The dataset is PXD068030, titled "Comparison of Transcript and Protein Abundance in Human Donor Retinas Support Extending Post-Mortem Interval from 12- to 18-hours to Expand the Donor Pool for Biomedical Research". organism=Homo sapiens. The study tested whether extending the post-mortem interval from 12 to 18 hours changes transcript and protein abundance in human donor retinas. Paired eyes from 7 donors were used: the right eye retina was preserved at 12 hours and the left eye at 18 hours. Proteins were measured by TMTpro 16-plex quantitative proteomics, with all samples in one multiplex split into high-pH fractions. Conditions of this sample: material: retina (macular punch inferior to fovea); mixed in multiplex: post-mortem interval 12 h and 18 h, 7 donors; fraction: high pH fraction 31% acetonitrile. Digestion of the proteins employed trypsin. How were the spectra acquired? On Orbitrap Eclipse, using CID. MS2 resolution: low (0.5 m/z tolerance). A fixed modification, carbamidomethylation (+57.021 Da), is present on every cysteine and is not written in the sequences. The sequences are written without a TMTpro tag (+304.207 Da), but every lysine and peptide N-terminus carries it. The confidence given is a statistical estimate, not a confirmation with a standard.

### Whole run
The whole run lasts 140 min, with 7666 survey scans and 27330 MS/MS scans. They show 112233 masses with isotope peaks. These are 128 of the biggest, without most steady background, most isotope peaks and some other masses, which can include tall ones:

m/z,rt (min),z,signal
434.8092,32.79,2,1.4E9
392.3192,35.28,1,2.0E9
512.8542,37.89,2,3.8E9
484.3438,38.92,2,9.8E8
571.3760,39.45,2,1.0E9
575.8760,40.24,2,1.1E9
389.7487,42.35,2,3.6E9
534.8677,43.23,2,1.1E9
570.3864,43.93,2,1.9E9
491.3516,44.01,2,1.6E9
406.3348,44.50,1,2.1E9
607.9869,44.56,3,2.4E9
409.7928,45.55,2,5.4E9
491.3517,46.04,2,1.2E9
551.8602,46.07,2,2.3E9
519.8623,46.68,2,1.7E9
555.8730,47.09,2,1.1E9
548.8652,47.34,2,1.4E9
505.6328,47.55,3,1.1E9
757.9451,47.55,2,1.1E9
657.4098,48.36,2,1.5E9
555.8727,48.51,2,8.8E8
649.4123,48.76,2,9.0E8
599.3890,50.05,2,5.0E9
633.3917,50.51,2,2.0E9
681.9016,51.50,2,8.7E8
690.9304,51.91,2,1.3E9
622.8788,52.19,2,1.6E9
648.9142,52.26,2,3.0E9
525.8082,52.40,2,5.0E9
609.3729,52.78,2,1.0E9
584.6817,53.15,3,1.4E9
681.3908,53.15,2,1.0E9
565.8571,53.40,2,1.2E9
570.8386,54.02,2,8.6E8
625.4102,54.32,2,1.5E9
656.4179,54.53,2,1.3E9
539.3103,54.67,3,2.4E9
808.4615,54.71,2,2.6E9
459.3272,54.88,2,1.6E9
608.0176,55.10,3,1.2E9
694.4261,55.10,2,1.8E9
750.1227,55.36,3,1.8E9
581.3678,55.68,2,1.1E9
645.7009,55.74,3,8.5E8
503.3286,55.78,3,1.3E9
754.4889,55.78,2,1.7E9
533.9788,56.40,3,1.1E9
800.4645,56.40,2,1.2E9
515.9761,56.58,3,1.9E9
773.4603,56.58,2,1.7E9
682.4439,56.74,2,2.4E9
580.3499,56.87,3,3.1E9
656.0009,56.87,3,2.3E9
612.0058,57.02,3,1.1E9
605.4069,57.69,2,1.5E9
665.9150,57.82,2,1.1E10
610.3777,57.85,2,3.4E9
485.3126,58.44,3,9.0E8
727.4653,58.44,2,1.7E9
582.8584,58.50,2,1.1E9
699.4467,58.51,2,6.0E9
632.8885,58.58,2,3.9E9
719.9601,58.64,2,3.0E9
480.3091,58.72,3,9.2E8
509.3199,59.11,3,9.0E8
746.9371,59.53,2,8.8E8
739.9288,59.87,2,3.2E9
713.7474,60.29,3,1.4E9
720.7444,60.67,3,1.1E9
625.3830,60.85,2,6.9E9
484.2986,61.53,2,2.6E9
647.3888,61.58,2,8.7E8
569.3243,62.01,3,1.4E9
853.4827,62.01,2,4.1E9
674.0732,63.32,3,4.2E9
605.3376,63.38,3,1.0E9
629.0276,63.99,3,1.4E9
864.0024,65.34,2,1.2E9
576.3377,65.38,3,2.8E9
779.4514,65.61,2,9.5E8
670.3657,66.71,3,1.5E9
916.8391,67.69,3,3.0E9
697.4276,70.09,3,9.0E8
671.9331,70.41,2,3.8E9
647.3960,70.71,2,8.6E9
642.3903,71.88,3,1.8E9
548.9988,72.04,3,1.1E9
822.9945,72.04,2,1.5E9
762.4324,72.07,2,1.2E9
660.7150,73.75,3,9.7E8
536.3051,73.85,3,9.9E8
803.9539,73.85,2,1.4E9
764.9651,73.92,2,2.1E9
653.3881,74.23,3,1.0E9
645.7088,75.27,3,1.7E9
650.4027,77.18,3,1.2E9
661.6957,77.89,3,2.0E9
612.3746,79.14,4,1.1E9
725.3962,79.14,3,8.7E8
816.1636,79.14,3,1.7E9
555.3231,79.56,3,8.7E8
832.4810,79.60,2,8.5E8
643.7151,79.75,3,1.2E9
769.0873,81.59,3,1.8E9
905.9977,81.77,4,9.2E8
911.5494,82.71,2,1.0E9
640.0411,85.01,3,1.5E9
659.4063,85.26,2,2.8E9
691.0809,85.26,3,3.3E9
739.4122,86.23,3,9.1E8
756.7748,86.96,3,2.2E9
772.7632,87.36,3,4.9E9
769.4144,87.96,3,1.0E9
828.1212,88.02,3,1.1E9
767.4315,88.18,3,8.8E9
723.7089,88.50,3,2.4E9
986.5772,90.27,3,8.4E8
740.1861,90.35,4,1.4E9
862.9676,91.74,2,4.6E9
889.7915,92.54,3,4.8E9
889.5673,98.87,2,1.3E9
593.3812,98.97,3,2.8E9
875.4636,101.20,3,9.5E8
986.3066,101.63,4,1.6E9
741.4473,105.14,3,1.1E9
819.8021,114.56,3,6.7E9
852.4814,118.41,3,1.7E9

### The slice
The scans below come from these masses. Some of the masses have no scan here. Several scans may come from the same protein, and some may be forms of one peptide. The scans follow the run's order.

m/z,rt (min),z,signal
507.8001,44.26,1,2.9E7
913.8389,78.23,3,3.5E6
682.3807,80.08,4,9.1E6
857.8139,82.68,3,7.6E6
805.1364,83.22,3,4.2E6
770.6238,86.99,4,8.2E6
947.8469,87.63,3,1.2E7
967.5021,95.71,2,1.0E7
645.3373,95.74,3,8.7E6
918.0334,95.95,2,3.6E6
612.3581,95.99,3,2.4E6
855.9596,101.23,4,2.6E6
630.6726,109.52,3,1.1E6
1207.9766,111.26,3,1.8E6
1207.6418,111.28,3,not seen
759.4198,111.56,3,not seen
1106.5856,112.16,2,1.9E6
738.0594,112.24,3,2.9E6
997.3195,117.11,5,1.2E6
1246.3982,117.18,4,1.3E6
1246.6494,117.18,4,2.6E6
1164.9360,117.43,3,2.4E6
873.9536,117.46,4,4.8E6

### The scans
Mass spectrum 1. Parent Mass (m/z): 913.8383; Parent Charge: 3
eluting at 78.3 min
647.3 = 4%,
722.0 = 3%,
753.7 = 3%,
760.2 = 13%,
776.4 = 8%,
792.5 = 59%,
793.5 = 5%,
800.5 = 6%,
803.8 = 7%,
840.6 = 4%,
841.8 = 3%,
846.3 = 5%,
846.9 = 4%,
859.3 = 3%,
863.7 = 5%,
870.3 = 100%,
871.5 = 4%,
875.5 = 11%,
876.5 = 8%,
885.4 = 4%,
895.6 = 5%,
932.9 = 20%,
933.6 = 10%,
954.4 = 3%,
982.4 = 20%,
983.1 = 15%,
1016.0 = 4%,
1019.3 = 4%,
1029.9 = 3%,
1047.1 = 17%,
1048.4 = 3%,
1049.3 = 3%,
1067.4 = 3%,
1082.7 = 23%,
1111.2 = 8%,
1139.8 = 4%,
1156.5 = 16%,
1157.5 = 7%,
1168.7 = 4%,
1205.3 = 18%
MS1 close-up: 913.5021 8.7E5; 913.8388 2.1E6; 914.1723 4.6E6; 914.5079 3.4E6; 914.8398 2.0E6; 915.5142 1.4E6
Leading candidate: VLSVCSSNKPAIVEAGGMQAL
Match confidence: 0.99
Source protein: Catenin beta-1 (CTNNB1, P35222)
Identified fragments:
* 647.3 = y7
* 776.4 = y8
* 875.5 = y9
* 1156.5 = y12
* 895.6 = y15^2+
* 1019.3 = y17^2+
* 1168.7 = y20^2+
* 792.5 = b9^2+
* 932.9 = b12^2+
* 982.4 = b13^2+
* 1047.1 = b14^2+
* 1082.7 = b15^2+
* 1111.2 = b16^2+
* 1205.3 = b18^2+
* 1157.5 = y12 M+1

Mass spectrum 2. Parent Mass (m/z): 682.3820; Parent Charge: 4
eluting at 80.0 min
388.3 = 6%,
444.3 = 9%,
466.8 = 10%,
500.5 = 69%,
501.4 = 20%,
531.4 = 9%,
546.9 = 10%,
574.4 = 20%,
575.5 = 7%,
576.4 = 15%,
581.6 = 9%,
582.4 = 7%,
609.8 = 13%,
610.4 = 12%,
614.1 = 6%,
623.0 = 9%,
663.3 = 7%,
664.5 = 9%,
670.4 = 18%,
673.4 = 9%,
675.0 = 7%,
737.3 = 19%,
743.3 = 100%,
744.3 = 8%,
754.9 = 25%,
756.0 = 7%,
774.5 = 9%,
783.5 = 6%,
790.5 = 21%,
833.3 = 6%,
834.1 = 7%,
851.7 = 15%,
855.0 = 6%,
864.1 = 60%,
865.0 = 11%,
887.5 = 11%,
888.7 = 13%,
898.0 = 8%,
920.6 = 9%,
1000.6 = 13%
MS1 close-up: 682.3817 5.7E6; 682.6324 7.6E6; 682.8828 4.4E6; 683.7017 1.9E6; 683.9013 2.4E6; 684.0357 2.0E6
Leading candidate: ILGADLIFACGETEKPEVR
Match confidence: 0.99
Source protein: Microtubule-actin cross-linking factor 1, isoforms 1/2/3/4/5 (MACF1, Q9UPN3)
Identified fragments:
* 500.5 = y4
* 466.8 = y5^2+
* 675.0 = y9^2+
* 754.9 = y10^2+
* 790.5 = y11^2+
* 864.1 = y12^2+
* 576.4 = y12^3+
* 920.6 = y13^2+
* 614.1 = y13^3+
* 531.4 = b2
* 774.5 = b5
* 887.5 = b6
* 1000.6 = b7
* 609.8 = b9^2+
* 833.3 = b13^2+
* 898.0 = b14^2+
* 855.0 = y12-18^2+
* 501.4 = y4 M+1

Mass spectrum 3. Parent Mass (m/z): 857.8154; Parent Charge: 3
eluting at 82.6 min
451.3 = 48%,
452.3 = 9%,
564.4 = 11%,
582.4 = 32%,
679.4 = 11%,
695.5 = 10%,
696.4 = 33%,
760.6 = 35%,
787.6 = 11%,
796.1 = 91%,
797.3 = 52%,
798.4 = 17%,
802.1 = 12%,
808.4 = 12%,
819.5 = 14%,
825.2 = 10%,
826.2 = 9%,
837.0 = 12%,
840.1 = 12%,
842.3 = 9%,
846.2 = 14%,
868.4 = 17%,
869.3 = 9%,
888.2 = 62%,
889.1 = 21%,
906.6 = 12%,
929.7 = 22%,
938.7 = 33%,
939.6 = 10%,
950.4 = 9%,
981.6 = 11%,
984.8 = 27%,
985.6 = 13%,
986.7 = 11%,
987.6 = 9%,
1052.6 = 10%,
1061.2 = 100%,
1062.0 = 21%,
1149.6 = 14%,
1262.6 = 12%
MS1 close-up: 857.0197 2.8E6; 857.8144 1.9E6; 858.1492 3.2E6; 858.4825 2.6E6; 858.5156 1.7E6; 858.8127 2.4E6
Leading candidate: QVSSLSSGVIQEALATNMK
Match confidence: 0.99
Source protein: Microtubule-actin cross-linking factor 1, isoforms 1/2/3/4/5 (MACF1, Q9UPN3)
Identified fragments:
* 451.3 = y1
* 582.4 = y2
* 696.4 = y3
* 868.4 = y5
* 981.6 = y6
* 1052.6 = y7
* 819.5 = b5
* 1149.6 = b9
* 1262.6 = b10
* 760.6 = b12^2+
* 796.1 = b13^2+
* 888.2 = b15^2+
* 938.7 = b16^2+
* 1061.2 = b18^2+
* 564.4 = y2-18
* 679.4 = y3-17
* 929.7 = b16-18^2+
* 452.3 = y1 M+1
* 869.3 = y5 M+1

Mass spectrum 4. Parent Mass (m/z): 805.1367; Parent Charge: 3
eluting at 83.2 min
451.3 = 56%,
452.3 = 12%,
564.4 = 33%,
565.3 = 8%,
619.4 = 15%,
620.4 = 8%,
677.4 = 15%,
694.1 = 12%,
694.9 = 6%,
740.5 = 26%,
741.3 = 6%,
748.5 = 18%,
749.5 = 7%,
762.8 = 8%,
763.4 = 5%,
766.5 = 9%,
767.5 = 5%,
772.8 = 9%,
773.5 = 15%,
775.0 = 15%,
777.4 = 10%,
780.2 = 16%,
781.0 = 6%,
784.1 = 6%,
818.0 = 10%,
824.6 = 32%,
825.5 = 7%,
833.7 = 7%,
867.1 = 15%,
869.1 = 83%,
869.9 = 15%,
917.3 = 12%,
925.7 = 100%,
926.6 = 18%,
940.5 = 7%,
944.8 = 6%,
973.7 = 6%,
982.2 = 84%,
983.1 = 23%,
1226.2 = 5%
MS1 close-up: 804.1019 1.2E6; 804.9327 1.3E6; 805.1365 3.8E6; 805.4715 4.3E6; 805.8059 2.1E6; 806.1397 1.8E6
Leading candidate: YVNNLNTDQLSVALLK
Match confidence: 0.90
Source protein: Intermembrane lipid transfer protein VPS13D (VPS13D, Q5THJ4)
Identified fragments:
* 451.3 = y1
* 564.4 = y2
* 677.4 = y3
* 748.5 = y4
* 867.1 = y13^2+
* 740.5 = b10^2+
* 784.1 = b11^2+
* 833.7 = b12^2+
* 869.1 = b13^2+
* 925.7 = b14^2+
* 982.2 = b15^2+
* 777.4 = b4-18
* 775.0 = b11-18^2+
* 824.6 = b12-18^2+
* 452.3 = y1 M+1
* 565.3 = y2 M+1
* 749.5 = y4 M+1

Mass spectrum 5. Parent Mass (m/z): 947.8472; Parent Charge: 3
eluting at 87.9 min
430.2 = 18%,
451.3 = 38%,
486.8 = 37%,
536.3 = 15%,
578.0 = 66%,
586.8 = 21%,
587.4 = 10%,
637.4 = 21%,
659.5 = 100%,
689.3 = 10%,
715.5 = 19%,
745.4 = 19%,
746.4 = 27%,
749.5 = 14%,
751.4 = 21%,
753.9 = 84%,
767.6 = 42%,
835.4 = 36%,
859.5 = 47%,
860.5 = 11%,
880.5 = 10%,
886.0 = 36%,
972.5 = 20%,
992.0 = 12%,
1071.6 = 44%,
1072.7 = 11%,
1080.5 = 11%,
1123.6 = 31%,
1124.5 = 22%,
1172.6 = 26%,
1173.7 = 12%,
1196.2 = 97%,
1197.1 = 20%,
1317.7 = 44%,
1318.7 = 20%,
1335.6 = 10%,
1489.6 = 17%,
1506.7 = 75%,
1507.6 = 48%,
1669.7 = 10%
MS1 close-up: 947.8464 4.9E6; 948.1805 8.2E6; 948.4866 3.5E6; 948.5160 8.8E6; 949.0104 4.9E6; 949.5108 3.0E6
Leading candidate: EALAGLLVTYPNSQEAENWK
Match confidence: 0.99
Source protein: Microtubule-actin cross-linking factor 1, isoforms 1/2/3/4/5 (MACF1, Q9UPN3)
Identified fragments:
* 451.3 = y1
* 637.4 = y2
* 751.4 = y3
* 880.5 = y4
* 1080.5 = y6
* 1506.7 = y10
* 753.9 = y10^2+
* 1669.7 = y11
* 835.4 = y11^2+
* 886.0 = y12^2+
* 992.0 = y14^2+
* 689.3 = b4
* 746.4 = b5
* 859.5 = b6
* 972.5 = b7
* 486.8 = b7^2+
* 1071.6 = b8
* 536.3 = b8^2+
* 1172.6 = b9
* 1335.6 = b10
* 1196.2 = b19^2+
* 1317.7 = b10-18
* 659.5 = b10-18^2+
* 745.4 = y10-17^2+ or y10-18^2+
* 860.5 = b6 M+1
* 1072.7 = b8 M+1
* 1173.7 = b9 M+1
* 1318.7 = b10-18 M+1
* 1507.6 = y10 M+1

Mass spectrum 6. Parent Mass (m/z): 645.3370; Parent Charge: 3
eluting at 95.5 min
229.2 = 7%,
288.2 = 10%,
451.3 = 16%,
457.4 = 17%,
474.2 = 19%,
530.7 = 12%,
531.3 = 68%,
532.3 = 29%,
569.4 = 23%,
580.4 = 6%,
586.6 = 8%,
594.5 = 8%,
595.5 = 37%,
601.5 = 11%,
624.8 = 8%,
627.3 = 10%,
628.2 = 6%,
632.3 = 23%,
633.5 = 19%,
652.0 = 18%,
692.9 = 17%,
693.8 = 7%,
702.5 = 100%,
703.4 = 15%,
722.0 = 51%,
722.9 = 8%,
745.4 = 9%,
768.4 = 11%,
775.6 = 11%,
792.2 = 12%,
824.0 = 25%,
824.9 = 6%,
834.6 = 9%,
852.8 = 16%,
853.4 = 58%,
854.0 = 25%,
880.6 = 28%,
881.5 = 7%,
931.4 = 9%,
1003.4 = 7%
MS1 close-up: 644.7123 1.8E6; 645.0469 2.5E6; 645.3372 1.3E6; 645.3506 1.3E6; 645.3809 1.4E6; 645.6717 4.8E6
Leading candidate: FQSTYEELTGWLR
Match confidence: 0.99
Source protein: Microtubule-actin cross-linking factor 1, isoforms 1/2/3/4/5 (MACF1, Q9UPN3)
Identified fragments:
* 288.2 = y2
* 474.2 = y3
* 531.3 = y4
* 632.3 = y5
* 745.4 = y6
* 1003.4 = y8
* 580.4 = b2
* 768.4 = b4
* 931.4 = b5
* 530.7 = b6^2+
* 595.5 = b7^2+
* 652.0 = b8^2+
* 702.5 = b9^2+
* 824.0 = b11^2+
* 880.6 = b12^2+
* 586.6 = b7-18^2+
* 722.0 = b10-18^2+
* 532.3 = y4 M+1

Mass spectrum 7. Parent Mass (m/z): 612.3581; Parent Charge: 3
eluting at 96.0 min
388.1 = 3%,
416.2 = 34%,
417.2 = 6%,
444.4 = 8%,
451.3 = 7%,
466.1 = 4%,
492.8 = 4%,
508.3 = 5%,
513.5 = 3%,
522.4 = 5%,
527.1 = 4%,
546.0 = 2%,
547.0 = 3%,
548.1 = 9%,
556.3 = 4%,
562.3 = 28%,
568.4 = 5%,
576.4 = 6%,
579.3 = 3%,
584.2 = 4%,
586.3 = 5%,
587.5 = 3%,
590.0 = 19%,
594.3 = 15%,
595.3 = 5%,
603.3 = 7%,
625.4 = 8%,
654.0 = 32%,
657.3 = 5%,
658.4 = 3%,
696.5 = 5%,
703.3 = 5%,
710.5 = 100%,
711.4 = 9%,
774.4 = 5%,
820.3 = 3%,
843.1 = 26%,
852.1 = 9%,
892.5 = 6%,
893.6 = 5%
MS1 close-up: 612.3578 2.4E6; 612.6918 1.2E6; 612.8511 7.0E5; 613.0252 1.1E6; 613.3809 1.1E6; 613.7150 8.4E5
Leading candidate: SLVIGLQYAGIPSVN
Match confidence: 0.90
Source protein: Synapsin-1 (SYN1, P17600)
Identified fragments:
* 416.2 = y4
* 657.3 = y7
* 820.3 = y8
* 774.4 = b5
* 590.0 = b8^2+
* 654.0 = b10^2+
* 710.5 = b11^2+
* 852.1 = b14^2+
* 843.1 = b14-18^2+
* 576.4 = a3
* 417.2 = y4 M+1
* 658.4 = y7 M+1

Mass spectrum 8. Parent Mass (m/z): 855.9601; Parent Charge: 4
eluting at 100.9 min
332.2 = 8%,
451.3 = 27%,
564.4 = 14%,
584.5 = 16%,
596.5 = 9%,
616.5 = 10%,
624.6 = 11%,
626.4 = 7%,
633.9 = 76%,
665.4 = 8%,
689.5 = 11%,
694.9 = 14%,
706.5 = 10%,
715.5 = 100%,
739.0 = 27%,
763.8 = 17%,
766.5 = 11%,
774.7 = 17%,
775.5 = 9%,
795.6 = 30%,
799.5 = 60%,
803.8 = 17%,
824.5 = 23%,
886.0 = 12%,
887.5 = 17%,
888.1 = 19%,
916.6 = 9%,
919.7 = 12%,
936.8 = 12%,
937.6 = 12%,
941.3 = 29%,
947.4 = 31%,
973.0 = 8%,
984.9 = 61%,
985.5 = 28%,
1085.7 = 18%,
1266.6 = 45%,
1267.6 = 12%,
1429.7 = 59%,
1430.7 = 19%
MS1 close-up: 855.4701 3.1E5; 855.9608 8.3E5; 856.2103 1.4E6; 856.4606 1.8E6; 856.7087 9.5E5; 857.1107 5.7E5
Leading candidate: VDVNSAVAMGEVILAVCHPDCITTIK
Match confidence: 0.90
Source protein: Microtubule-actin cross-linking factor 1, isoforms 1/2/3/4/5 (MACF1, Q9UPN3)
Identified fragments:
* 451.3 = y1
* 564.4 = y2
* 665.4 = y3
* 766.5 = y4
* 626.4 = y8^2+
* 694.9 = y9^2+
* 824.5 = y11^2+
* 916.6 = y13^2+
* 973.0 = y14^2+
* 1266.6 = y20^2+
* 596.5 = b9^2+
* 689.5 = b11^2+
* 739.0 = b12^2+
* 795.6 = b13^2+
* 887.5 = b15^2+
* 936.8 = b16^2+
* 1085.7 = b18^2+
* 1429.7 = b24^2+
* 715.5 = b4-17

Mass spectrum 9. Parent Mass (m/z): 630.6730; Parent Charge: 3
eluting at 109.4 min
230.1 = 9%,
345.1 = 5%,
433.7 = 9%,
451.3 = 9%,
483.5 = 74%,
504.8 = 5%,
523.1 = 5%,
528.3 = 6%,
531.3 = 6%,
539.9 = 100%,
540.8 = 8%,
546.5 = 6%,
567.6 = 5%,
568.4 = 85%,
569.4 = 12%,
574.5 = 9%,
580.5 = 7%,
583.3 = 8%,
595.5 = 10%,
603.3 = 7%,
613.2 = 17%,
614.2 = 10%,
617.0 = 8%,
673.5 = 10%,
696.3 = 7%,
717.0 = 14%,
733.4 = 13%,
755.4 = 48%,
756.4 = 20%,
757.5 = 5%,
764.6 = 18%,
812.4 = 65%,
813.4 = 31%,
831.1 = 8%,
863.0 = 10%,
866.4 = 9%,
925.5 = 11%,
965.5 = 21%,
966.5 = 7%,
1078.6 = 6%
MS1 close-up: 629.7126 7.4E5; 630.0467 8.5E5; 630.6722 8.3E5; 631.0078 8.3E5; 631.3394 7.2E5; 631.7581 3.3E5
Leading candidate: ELMMGVLGPLSIDPN
Match confidence: 0.90
Source protein: Microtubule-actin cross-linking factor 1, isoforms 1/2/3/4/5 (MACF1, Q9UPN3)
Identified fragments:
* 230.1 = y2
* 345.1 = y3
* 755.4 = y7
* 812.4 = y8
* 925.5 = y9
* 866.4 = b5
* 433.7 = b5^2+
* 965.5 = b6
* 483.5 = b6^2+
* 1078.6 = b7
* 539.9 = b7^2+
* 568.4 = b8^2+
* 617.0 = b9^2+
* 673.5 = b10^2+
* 717.0 = b11^2+
* 831.1 = b13^2+
* 528.3 = y5-17
* 764.6 = b12-18^2+
* 756.4 = y7 M+1
* 813.4 = y8 M+1
* 966.5 = b6 M+1

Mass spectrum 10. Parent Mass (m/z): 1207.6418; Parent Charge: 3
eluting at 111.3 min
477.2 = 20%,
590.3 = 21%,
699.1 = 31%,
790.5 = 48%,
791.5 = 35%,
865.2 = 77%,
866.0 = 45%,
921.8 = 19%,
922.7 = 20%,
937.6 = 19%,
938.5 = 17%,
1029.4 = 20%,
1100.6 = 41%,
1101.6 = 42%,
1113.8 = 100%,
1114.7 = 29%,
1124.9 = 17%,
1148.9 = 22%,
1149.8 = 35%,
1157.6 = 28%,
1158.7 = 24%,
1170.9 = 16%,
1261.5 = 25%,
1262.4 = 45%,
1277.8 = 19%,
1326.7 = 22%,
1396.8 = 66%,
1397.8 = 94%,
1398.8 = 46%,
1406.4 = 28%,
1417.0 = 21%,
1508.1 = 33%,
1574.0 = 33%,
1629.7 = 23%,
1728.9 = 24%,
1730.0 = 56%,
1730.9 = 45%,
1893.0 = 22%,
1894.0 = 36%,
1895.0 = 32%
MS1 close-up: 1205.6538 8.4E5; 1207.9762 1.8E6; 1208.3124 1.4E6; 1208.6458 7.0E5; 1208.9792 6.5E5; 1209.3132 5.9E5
Leading candidate: EATALFYGPAAPASGALPEGQVDSLLSIISSQR
Match confidence: 0.90
Source protein: Protein CASP (CUX1, Q13948)
Identified fragments:
* 477.2 = y4
* 590.3 = y5
* 1728.9 = y16
* 865.2 = y16^2+
* 921.8 = y17^2+
* 1029.4 = y20^2+
* 1148.9 = y23^2+
* 1261.5 = y26^2+
* 1508.1 = y30^2+
* 937.6 = b6
* 1100.6 = b7
* 1157.6 = b8
* 1396.8 = b11
* 699.1 = b11^2+
* 1893.0 = b17
* 790.5 = y7 or b5
* 1158.7 = b8 M+1

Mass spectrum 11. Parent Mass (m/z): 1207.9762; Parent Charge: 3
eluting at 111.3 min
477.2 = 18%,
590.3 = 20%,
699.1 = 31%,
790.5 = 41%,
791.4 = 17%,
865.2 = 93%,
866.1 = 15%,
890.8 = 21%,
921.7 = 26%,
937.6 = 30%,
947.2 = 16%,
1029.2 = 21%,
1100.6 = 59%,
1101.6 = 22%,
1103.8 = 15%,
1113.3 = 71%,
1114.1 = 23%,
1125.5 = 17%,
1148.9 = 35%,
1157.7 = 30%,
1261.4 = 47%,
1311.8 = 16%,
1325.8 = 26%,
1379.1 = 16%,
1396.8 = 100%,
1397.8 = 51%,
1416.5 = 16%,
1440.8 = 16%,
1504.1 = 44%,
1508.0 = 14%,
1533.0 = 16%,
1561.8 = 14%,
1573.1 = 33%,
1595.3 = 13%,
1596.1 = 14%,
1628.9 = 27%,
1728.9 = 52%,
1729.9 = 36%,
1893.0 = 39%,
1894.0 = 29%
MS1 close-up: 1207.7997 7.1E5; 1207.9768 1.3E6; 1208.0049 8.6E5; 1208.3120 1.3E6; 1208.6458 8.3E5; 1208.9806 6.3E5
Leading candidate: EATALFYGPAAPASGALPEGQVDSLLSIISSQR at M+1
Match confidence: 0.90
Source protein: Protein CASP (CUX1, Q13948)
Identified fragments:
* 477.2 = y4
* 590.3 = y5
* 1103.8 = y10
* 1728.9 = y16
* 865.2 = y16^2+
* 921.7 = y17^2+
* 1029.2 = y20^2+
* 1113.3 = y22^2+
* 1148.9 = y23^2+
* 1261.4 = y26^2+
* 937.6 = b6
* 1100.6 = b7
* 1157.7 = b8
* 1325.8 = b10
* 1396.8 = b11
* 699.1 = b11^2+
* 890.8 = b16^2+
* 1893.0 = b17
* 947.2 = b17^2+
* 1573.1 = b29^2+
* 790.5 = y7 or b5
* 1416.5 = y28^2+ or b26^2+
* 1101.6 = b7 M+1
* 1397.8 = b11 M+1
* 1729.9 = y16 M+1
* 1894.0 = b17 M+1

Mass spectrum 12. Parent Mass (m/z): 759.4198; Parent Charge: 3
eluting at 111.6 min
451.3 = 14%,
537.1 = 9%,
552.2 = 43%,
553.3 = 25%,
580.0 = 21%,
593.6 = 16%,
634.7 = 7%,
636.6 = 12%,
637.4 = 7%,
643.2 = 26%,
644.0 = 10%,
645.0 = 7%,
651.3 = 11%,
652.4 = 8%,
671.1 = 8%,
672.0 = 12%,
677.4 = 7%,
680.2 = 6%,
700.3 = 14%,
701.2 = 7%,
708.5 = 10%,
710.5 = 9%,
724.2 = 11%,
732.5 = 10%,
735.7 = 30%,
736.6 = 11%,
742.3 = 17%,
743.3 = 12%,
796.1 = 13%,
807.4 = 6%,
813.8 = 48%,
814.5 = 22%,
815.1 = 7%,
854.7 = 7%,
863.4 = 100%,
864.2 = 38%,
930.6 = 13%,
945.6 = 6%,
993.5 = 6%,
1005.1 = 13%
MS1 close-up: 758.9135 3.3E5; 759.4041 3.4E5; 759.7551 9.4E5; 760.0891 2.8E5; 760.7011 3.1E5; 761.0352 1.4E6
Leading candidate: unidentified

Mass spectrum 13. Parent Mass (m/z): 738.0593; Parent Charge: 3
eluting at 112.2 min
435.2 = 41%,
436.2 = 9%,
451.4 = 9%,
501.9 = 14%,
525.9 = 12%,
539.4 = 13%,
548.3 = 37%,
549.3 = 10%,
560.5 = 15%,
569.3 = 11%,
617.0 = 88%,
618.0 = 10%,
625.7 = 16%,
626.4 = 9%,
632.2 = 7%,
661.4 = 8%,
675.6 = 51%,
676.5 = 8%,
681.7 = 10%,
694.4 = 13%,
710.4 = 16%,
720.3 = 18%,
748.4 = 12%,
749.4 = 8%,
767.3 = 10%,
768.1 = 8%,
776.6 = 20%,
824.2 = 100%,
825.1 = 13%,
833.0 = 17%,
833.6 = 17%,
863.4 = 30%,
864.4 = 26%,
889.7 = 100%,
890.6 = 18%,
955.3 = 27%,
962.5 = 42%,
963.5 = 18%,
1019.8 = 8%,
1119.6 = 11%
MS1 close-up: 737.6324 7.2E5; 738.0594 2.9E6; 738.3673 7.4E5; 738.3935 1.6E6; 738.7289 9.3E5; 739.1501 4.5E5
Leading candidate: AYPLDWSIVDSILMER
Match confidence: 0.99
Source protein: RNA-binding protein 25 (RBM25, P49756)
Identified fragments:
* 435.2 = y3
* 548.3 = y4
* 661.4 = y5
* 748.4 = y6
* 863.4 = y7
* 962.5 = y8
* 539.4 = b2
* 675.6 = b9^2+
* 776.6 = b11^2+
* 833.0 = b12^2+
* 889.7 = b13^2+
* 955.3 = b14^2+
* 1019.8 = b15^2+
* 1119.6 = b7-18
* 617.0 = b8-18^2+
* 824.2 = b12-18^2+
* 436.2 = y3 M+1
* 549.3 = y4 M+1
* 963.5 = y8 M+1

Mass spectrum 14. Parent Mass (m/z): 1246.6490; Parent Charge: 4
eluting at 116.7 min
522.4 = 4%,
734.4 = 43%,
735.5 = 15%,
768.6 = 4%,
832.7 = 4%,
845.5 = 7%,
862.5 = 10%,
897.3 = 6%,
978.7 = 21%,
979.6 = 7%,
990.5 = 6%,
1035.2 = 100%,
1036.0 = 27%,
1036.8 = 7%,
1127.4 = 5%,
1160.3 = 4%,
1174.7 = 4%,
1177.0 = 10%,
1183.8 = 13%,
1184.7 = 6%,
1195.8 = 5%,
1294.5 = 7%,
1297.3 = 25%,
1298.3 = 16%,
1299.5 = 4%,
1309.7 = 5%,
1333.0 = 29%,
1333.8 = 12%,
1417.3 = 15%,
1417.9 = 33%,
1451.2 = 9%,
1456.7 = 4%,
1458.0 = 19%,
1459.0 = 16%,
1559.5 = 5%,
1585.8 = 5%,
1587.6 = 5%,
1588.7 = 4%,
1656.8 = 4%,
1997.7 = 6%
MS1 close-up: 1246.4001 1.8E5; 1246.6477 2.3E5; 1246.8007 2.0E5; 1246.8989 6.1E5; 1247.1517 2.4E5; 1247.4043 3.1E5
Leading candidate: RGPECVQYLQQEYLPSLQVAPEIIQEFCQALQQPDAK at M+1
Match confidence: 0.85
Source protein: Exportin-T (XPOT, O43592)
Identified fragments:
* 522.4 = y2
* 734.4 = y4
* 862.5 = y5
* 990.5 = y6
* 1174.7 = y8
* 1160.3 = y17^2+
* 1195.8 = y18^2+
* 1458.0 = y23^2+
* 1294.5 = b8
* 768.6 = b10^2+
* 832.7 = b11^2+
* 978.7 = b13^2+
* 1035.2 = b14^2+
* 1183.8 = b17^2+
* 1297.3 = b19^2+
* 1333.0 = b20^2+
* 845.5 = y5-17
* 735.5 = y4 M+1

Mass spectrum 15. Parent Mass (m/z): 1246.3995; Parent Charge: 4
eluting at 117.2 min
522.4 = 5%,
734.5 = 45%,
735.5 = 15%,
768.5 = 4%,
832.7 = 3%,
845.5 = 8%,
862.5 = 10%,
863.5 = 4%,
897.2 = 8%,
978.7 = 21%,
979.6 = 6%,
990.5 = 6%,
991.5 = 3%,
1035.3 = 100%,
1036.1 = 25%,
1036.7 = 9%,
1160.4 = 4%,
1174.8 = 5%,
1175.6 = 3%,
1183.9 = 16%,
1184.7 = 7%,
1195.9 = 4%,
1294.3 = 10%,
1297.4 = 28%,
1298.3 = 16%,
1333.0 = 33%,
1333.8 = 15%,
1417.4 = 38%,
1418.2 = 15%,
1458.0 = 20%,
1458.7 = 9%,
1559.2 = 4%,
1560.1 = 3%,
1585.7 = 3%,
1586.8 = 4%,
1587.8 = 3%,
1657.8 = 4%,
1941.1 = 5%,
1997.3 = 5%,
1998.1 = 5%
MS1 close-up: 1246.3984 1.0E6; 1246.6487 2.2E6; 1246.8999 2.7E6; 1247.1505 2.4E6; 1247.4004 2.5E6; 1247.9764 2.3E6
Leading candidate: RGPECVQYLQQEYLPSLQVAPEIIQEFCQALQQPDAK
Match confidence: 0.90
Source protein: Exportin-T (XPOT, O43592)
Identified fragments:
* 522.4 = y2
* 734.5 = y4
* 862.5 = y5
* 990.5 = y6
* 1174.8 = y8
* 1160.4 = y17^2+
* 1195.9 = y18^2+
* 1458.0 = y23^2+
* 768.5 = b10^2+
* 832.7 = b11^2+
* 897.2 = b12^2+
* 978.7 = b13^2+
* 1035.3 = b14^2+
* 1183.9 = b17^2+
* 1297.4 = b19^2+
* 1333.0 = b20^2+
* 1559.2 = b24^2+
* 1997.3 = b31^2+
* 845.5 = y5-17
* 1586.8 = y25-18^2+
* 735.5 = y4 M+1
* 863.5 = y5 M+1
* 991.5 = y6 M+1
* 1175.6 = y8 M+1

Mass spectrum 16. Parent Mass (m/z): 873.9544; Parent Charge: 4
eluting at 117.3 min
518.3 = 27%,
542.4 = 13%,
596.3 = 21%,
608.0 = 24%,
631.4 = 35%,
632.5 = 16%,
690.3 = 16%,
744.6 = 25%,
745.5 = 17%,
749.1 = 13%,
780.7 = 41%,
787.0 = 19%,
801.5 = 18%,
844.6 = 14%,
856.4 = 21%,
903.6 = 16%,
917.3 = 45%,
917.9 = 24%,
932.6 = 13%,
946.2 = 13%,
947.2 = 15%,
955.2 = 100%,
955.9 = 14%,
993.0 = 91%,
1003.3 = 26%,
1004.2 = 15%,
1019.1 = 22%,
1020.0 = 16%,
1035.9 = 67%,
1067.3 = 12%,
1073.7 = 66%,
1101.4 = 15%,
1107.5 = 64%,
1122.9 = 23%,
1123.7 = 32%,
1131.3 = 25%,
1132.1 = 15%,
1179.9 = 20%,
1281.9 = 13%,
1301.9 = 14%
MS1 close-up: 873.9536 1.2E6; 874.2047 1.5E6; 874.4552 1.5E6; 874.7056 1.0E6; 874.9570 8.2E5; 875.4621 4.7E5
Leading candidate: EQQLQSTLQQAQGFHSEIEDFLLELTR
Match confidence: 0.99
Source protein: Microtubule-actin cross-linking factor 1, isoforms 1/2/3/4/5 (MACF1, Q9UPN3)
Identified fragments:
* 518.3 = y4
* 631.4 = y5
* 744.6 = y6
* 801.5 = y13^2+
* 1003.3 = y17^2+
* 1067.3 = y18^2+
* 1131.3 = y19^2+
* 1281.9 = y22^2+
* 690.3 = b3
* 780.7 = b11^2+
* 1179.9 = b18^2+
* 1301.9 = b20^2+
* 903.6 = y15^2+ or a5
* 632.5 = y5 M+1

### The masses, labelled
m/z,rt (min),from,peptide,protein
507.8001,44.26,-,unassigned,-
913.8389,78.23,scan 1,VLSVCSSNKPAIVEAGGMQAL,CTNNB1
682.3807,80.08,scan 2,ILGADLIFACGETEKPEVR,MACF1
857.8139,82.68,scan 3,QVSSLSSGVIQEALATNMK,MACF1
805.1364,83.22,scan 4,YVNNLNTDQLSVALLK,VPS13D
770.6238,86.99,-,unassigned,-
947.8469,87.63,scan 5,EALAGLLVTYPNSQEAENWK,MACF1
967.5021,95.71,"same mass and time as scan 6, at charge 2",FQSTYEELTGWLR,MACF1
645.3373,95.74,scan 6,FQSTYEELTGWLR,MACF1
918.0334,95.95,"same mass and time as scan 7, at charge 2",SLVIGLQYAGIPSVN,SYN1
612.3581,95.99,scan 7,SLVIGLQYAGIPSVN,SYN1
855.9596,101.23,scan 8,VDVNSAVAMGEVILAVCHPDCITTIK,MACF1
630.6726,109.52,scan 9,ELMMGVLGPLSIDPN,MACF1
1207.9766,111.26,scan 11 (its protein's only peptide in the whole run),EATALFYGPAAPASGALPEGQVDSLLSIISSQR at M+1,CUX1 (rests on one peptide)
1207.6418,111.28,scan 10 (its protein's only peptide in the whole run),EATALFYGPAAPASGALPEGQVDSLLSIISSQR,CUX1 (rests on one peptide)
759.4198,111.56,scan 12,unassigned,-
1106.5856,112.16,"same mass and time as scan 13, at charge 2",AYPLDWSIVDSILMER,RBM25
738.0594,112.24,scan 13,AYPLDWSIVDSILMER,RBM25
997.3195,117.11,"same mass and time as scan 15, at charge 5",RGPECVQYLQQEYLPSLQVAPEIIQEFCQALQQPDAK,XPOT
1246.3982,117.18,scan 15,RGPECVQYLQQEYLPSLQVAPEIIQEFCQALQQPDAK,XPOT
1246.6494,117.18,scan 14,RGPECVQYLQQEYLPSLQVAPEIIQEFCQALQQPDAK at M+1,XPOT
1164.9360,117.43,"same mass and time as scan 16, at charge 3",EQQLQSTLQQAQGFHSEIEDFLLELTR,MACF1
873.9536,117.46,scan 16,EQQLQSTLQQAQGFHSEIEDFLLELTR,MACF1

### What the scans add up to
- Scans 2, 3, 5, 6, 8, 9 and 16: 7 peptides of Microtubule-actin cross-linking factor 1, isoforms 1/2/3/4/5 (MACF1, Q9UPN3). These scans cover residues 4139-4157, 4529-4548, 4597-4611, 5567-5579, 6066-6084, 6324-6350 and 6824-6849 of its 7388 residues.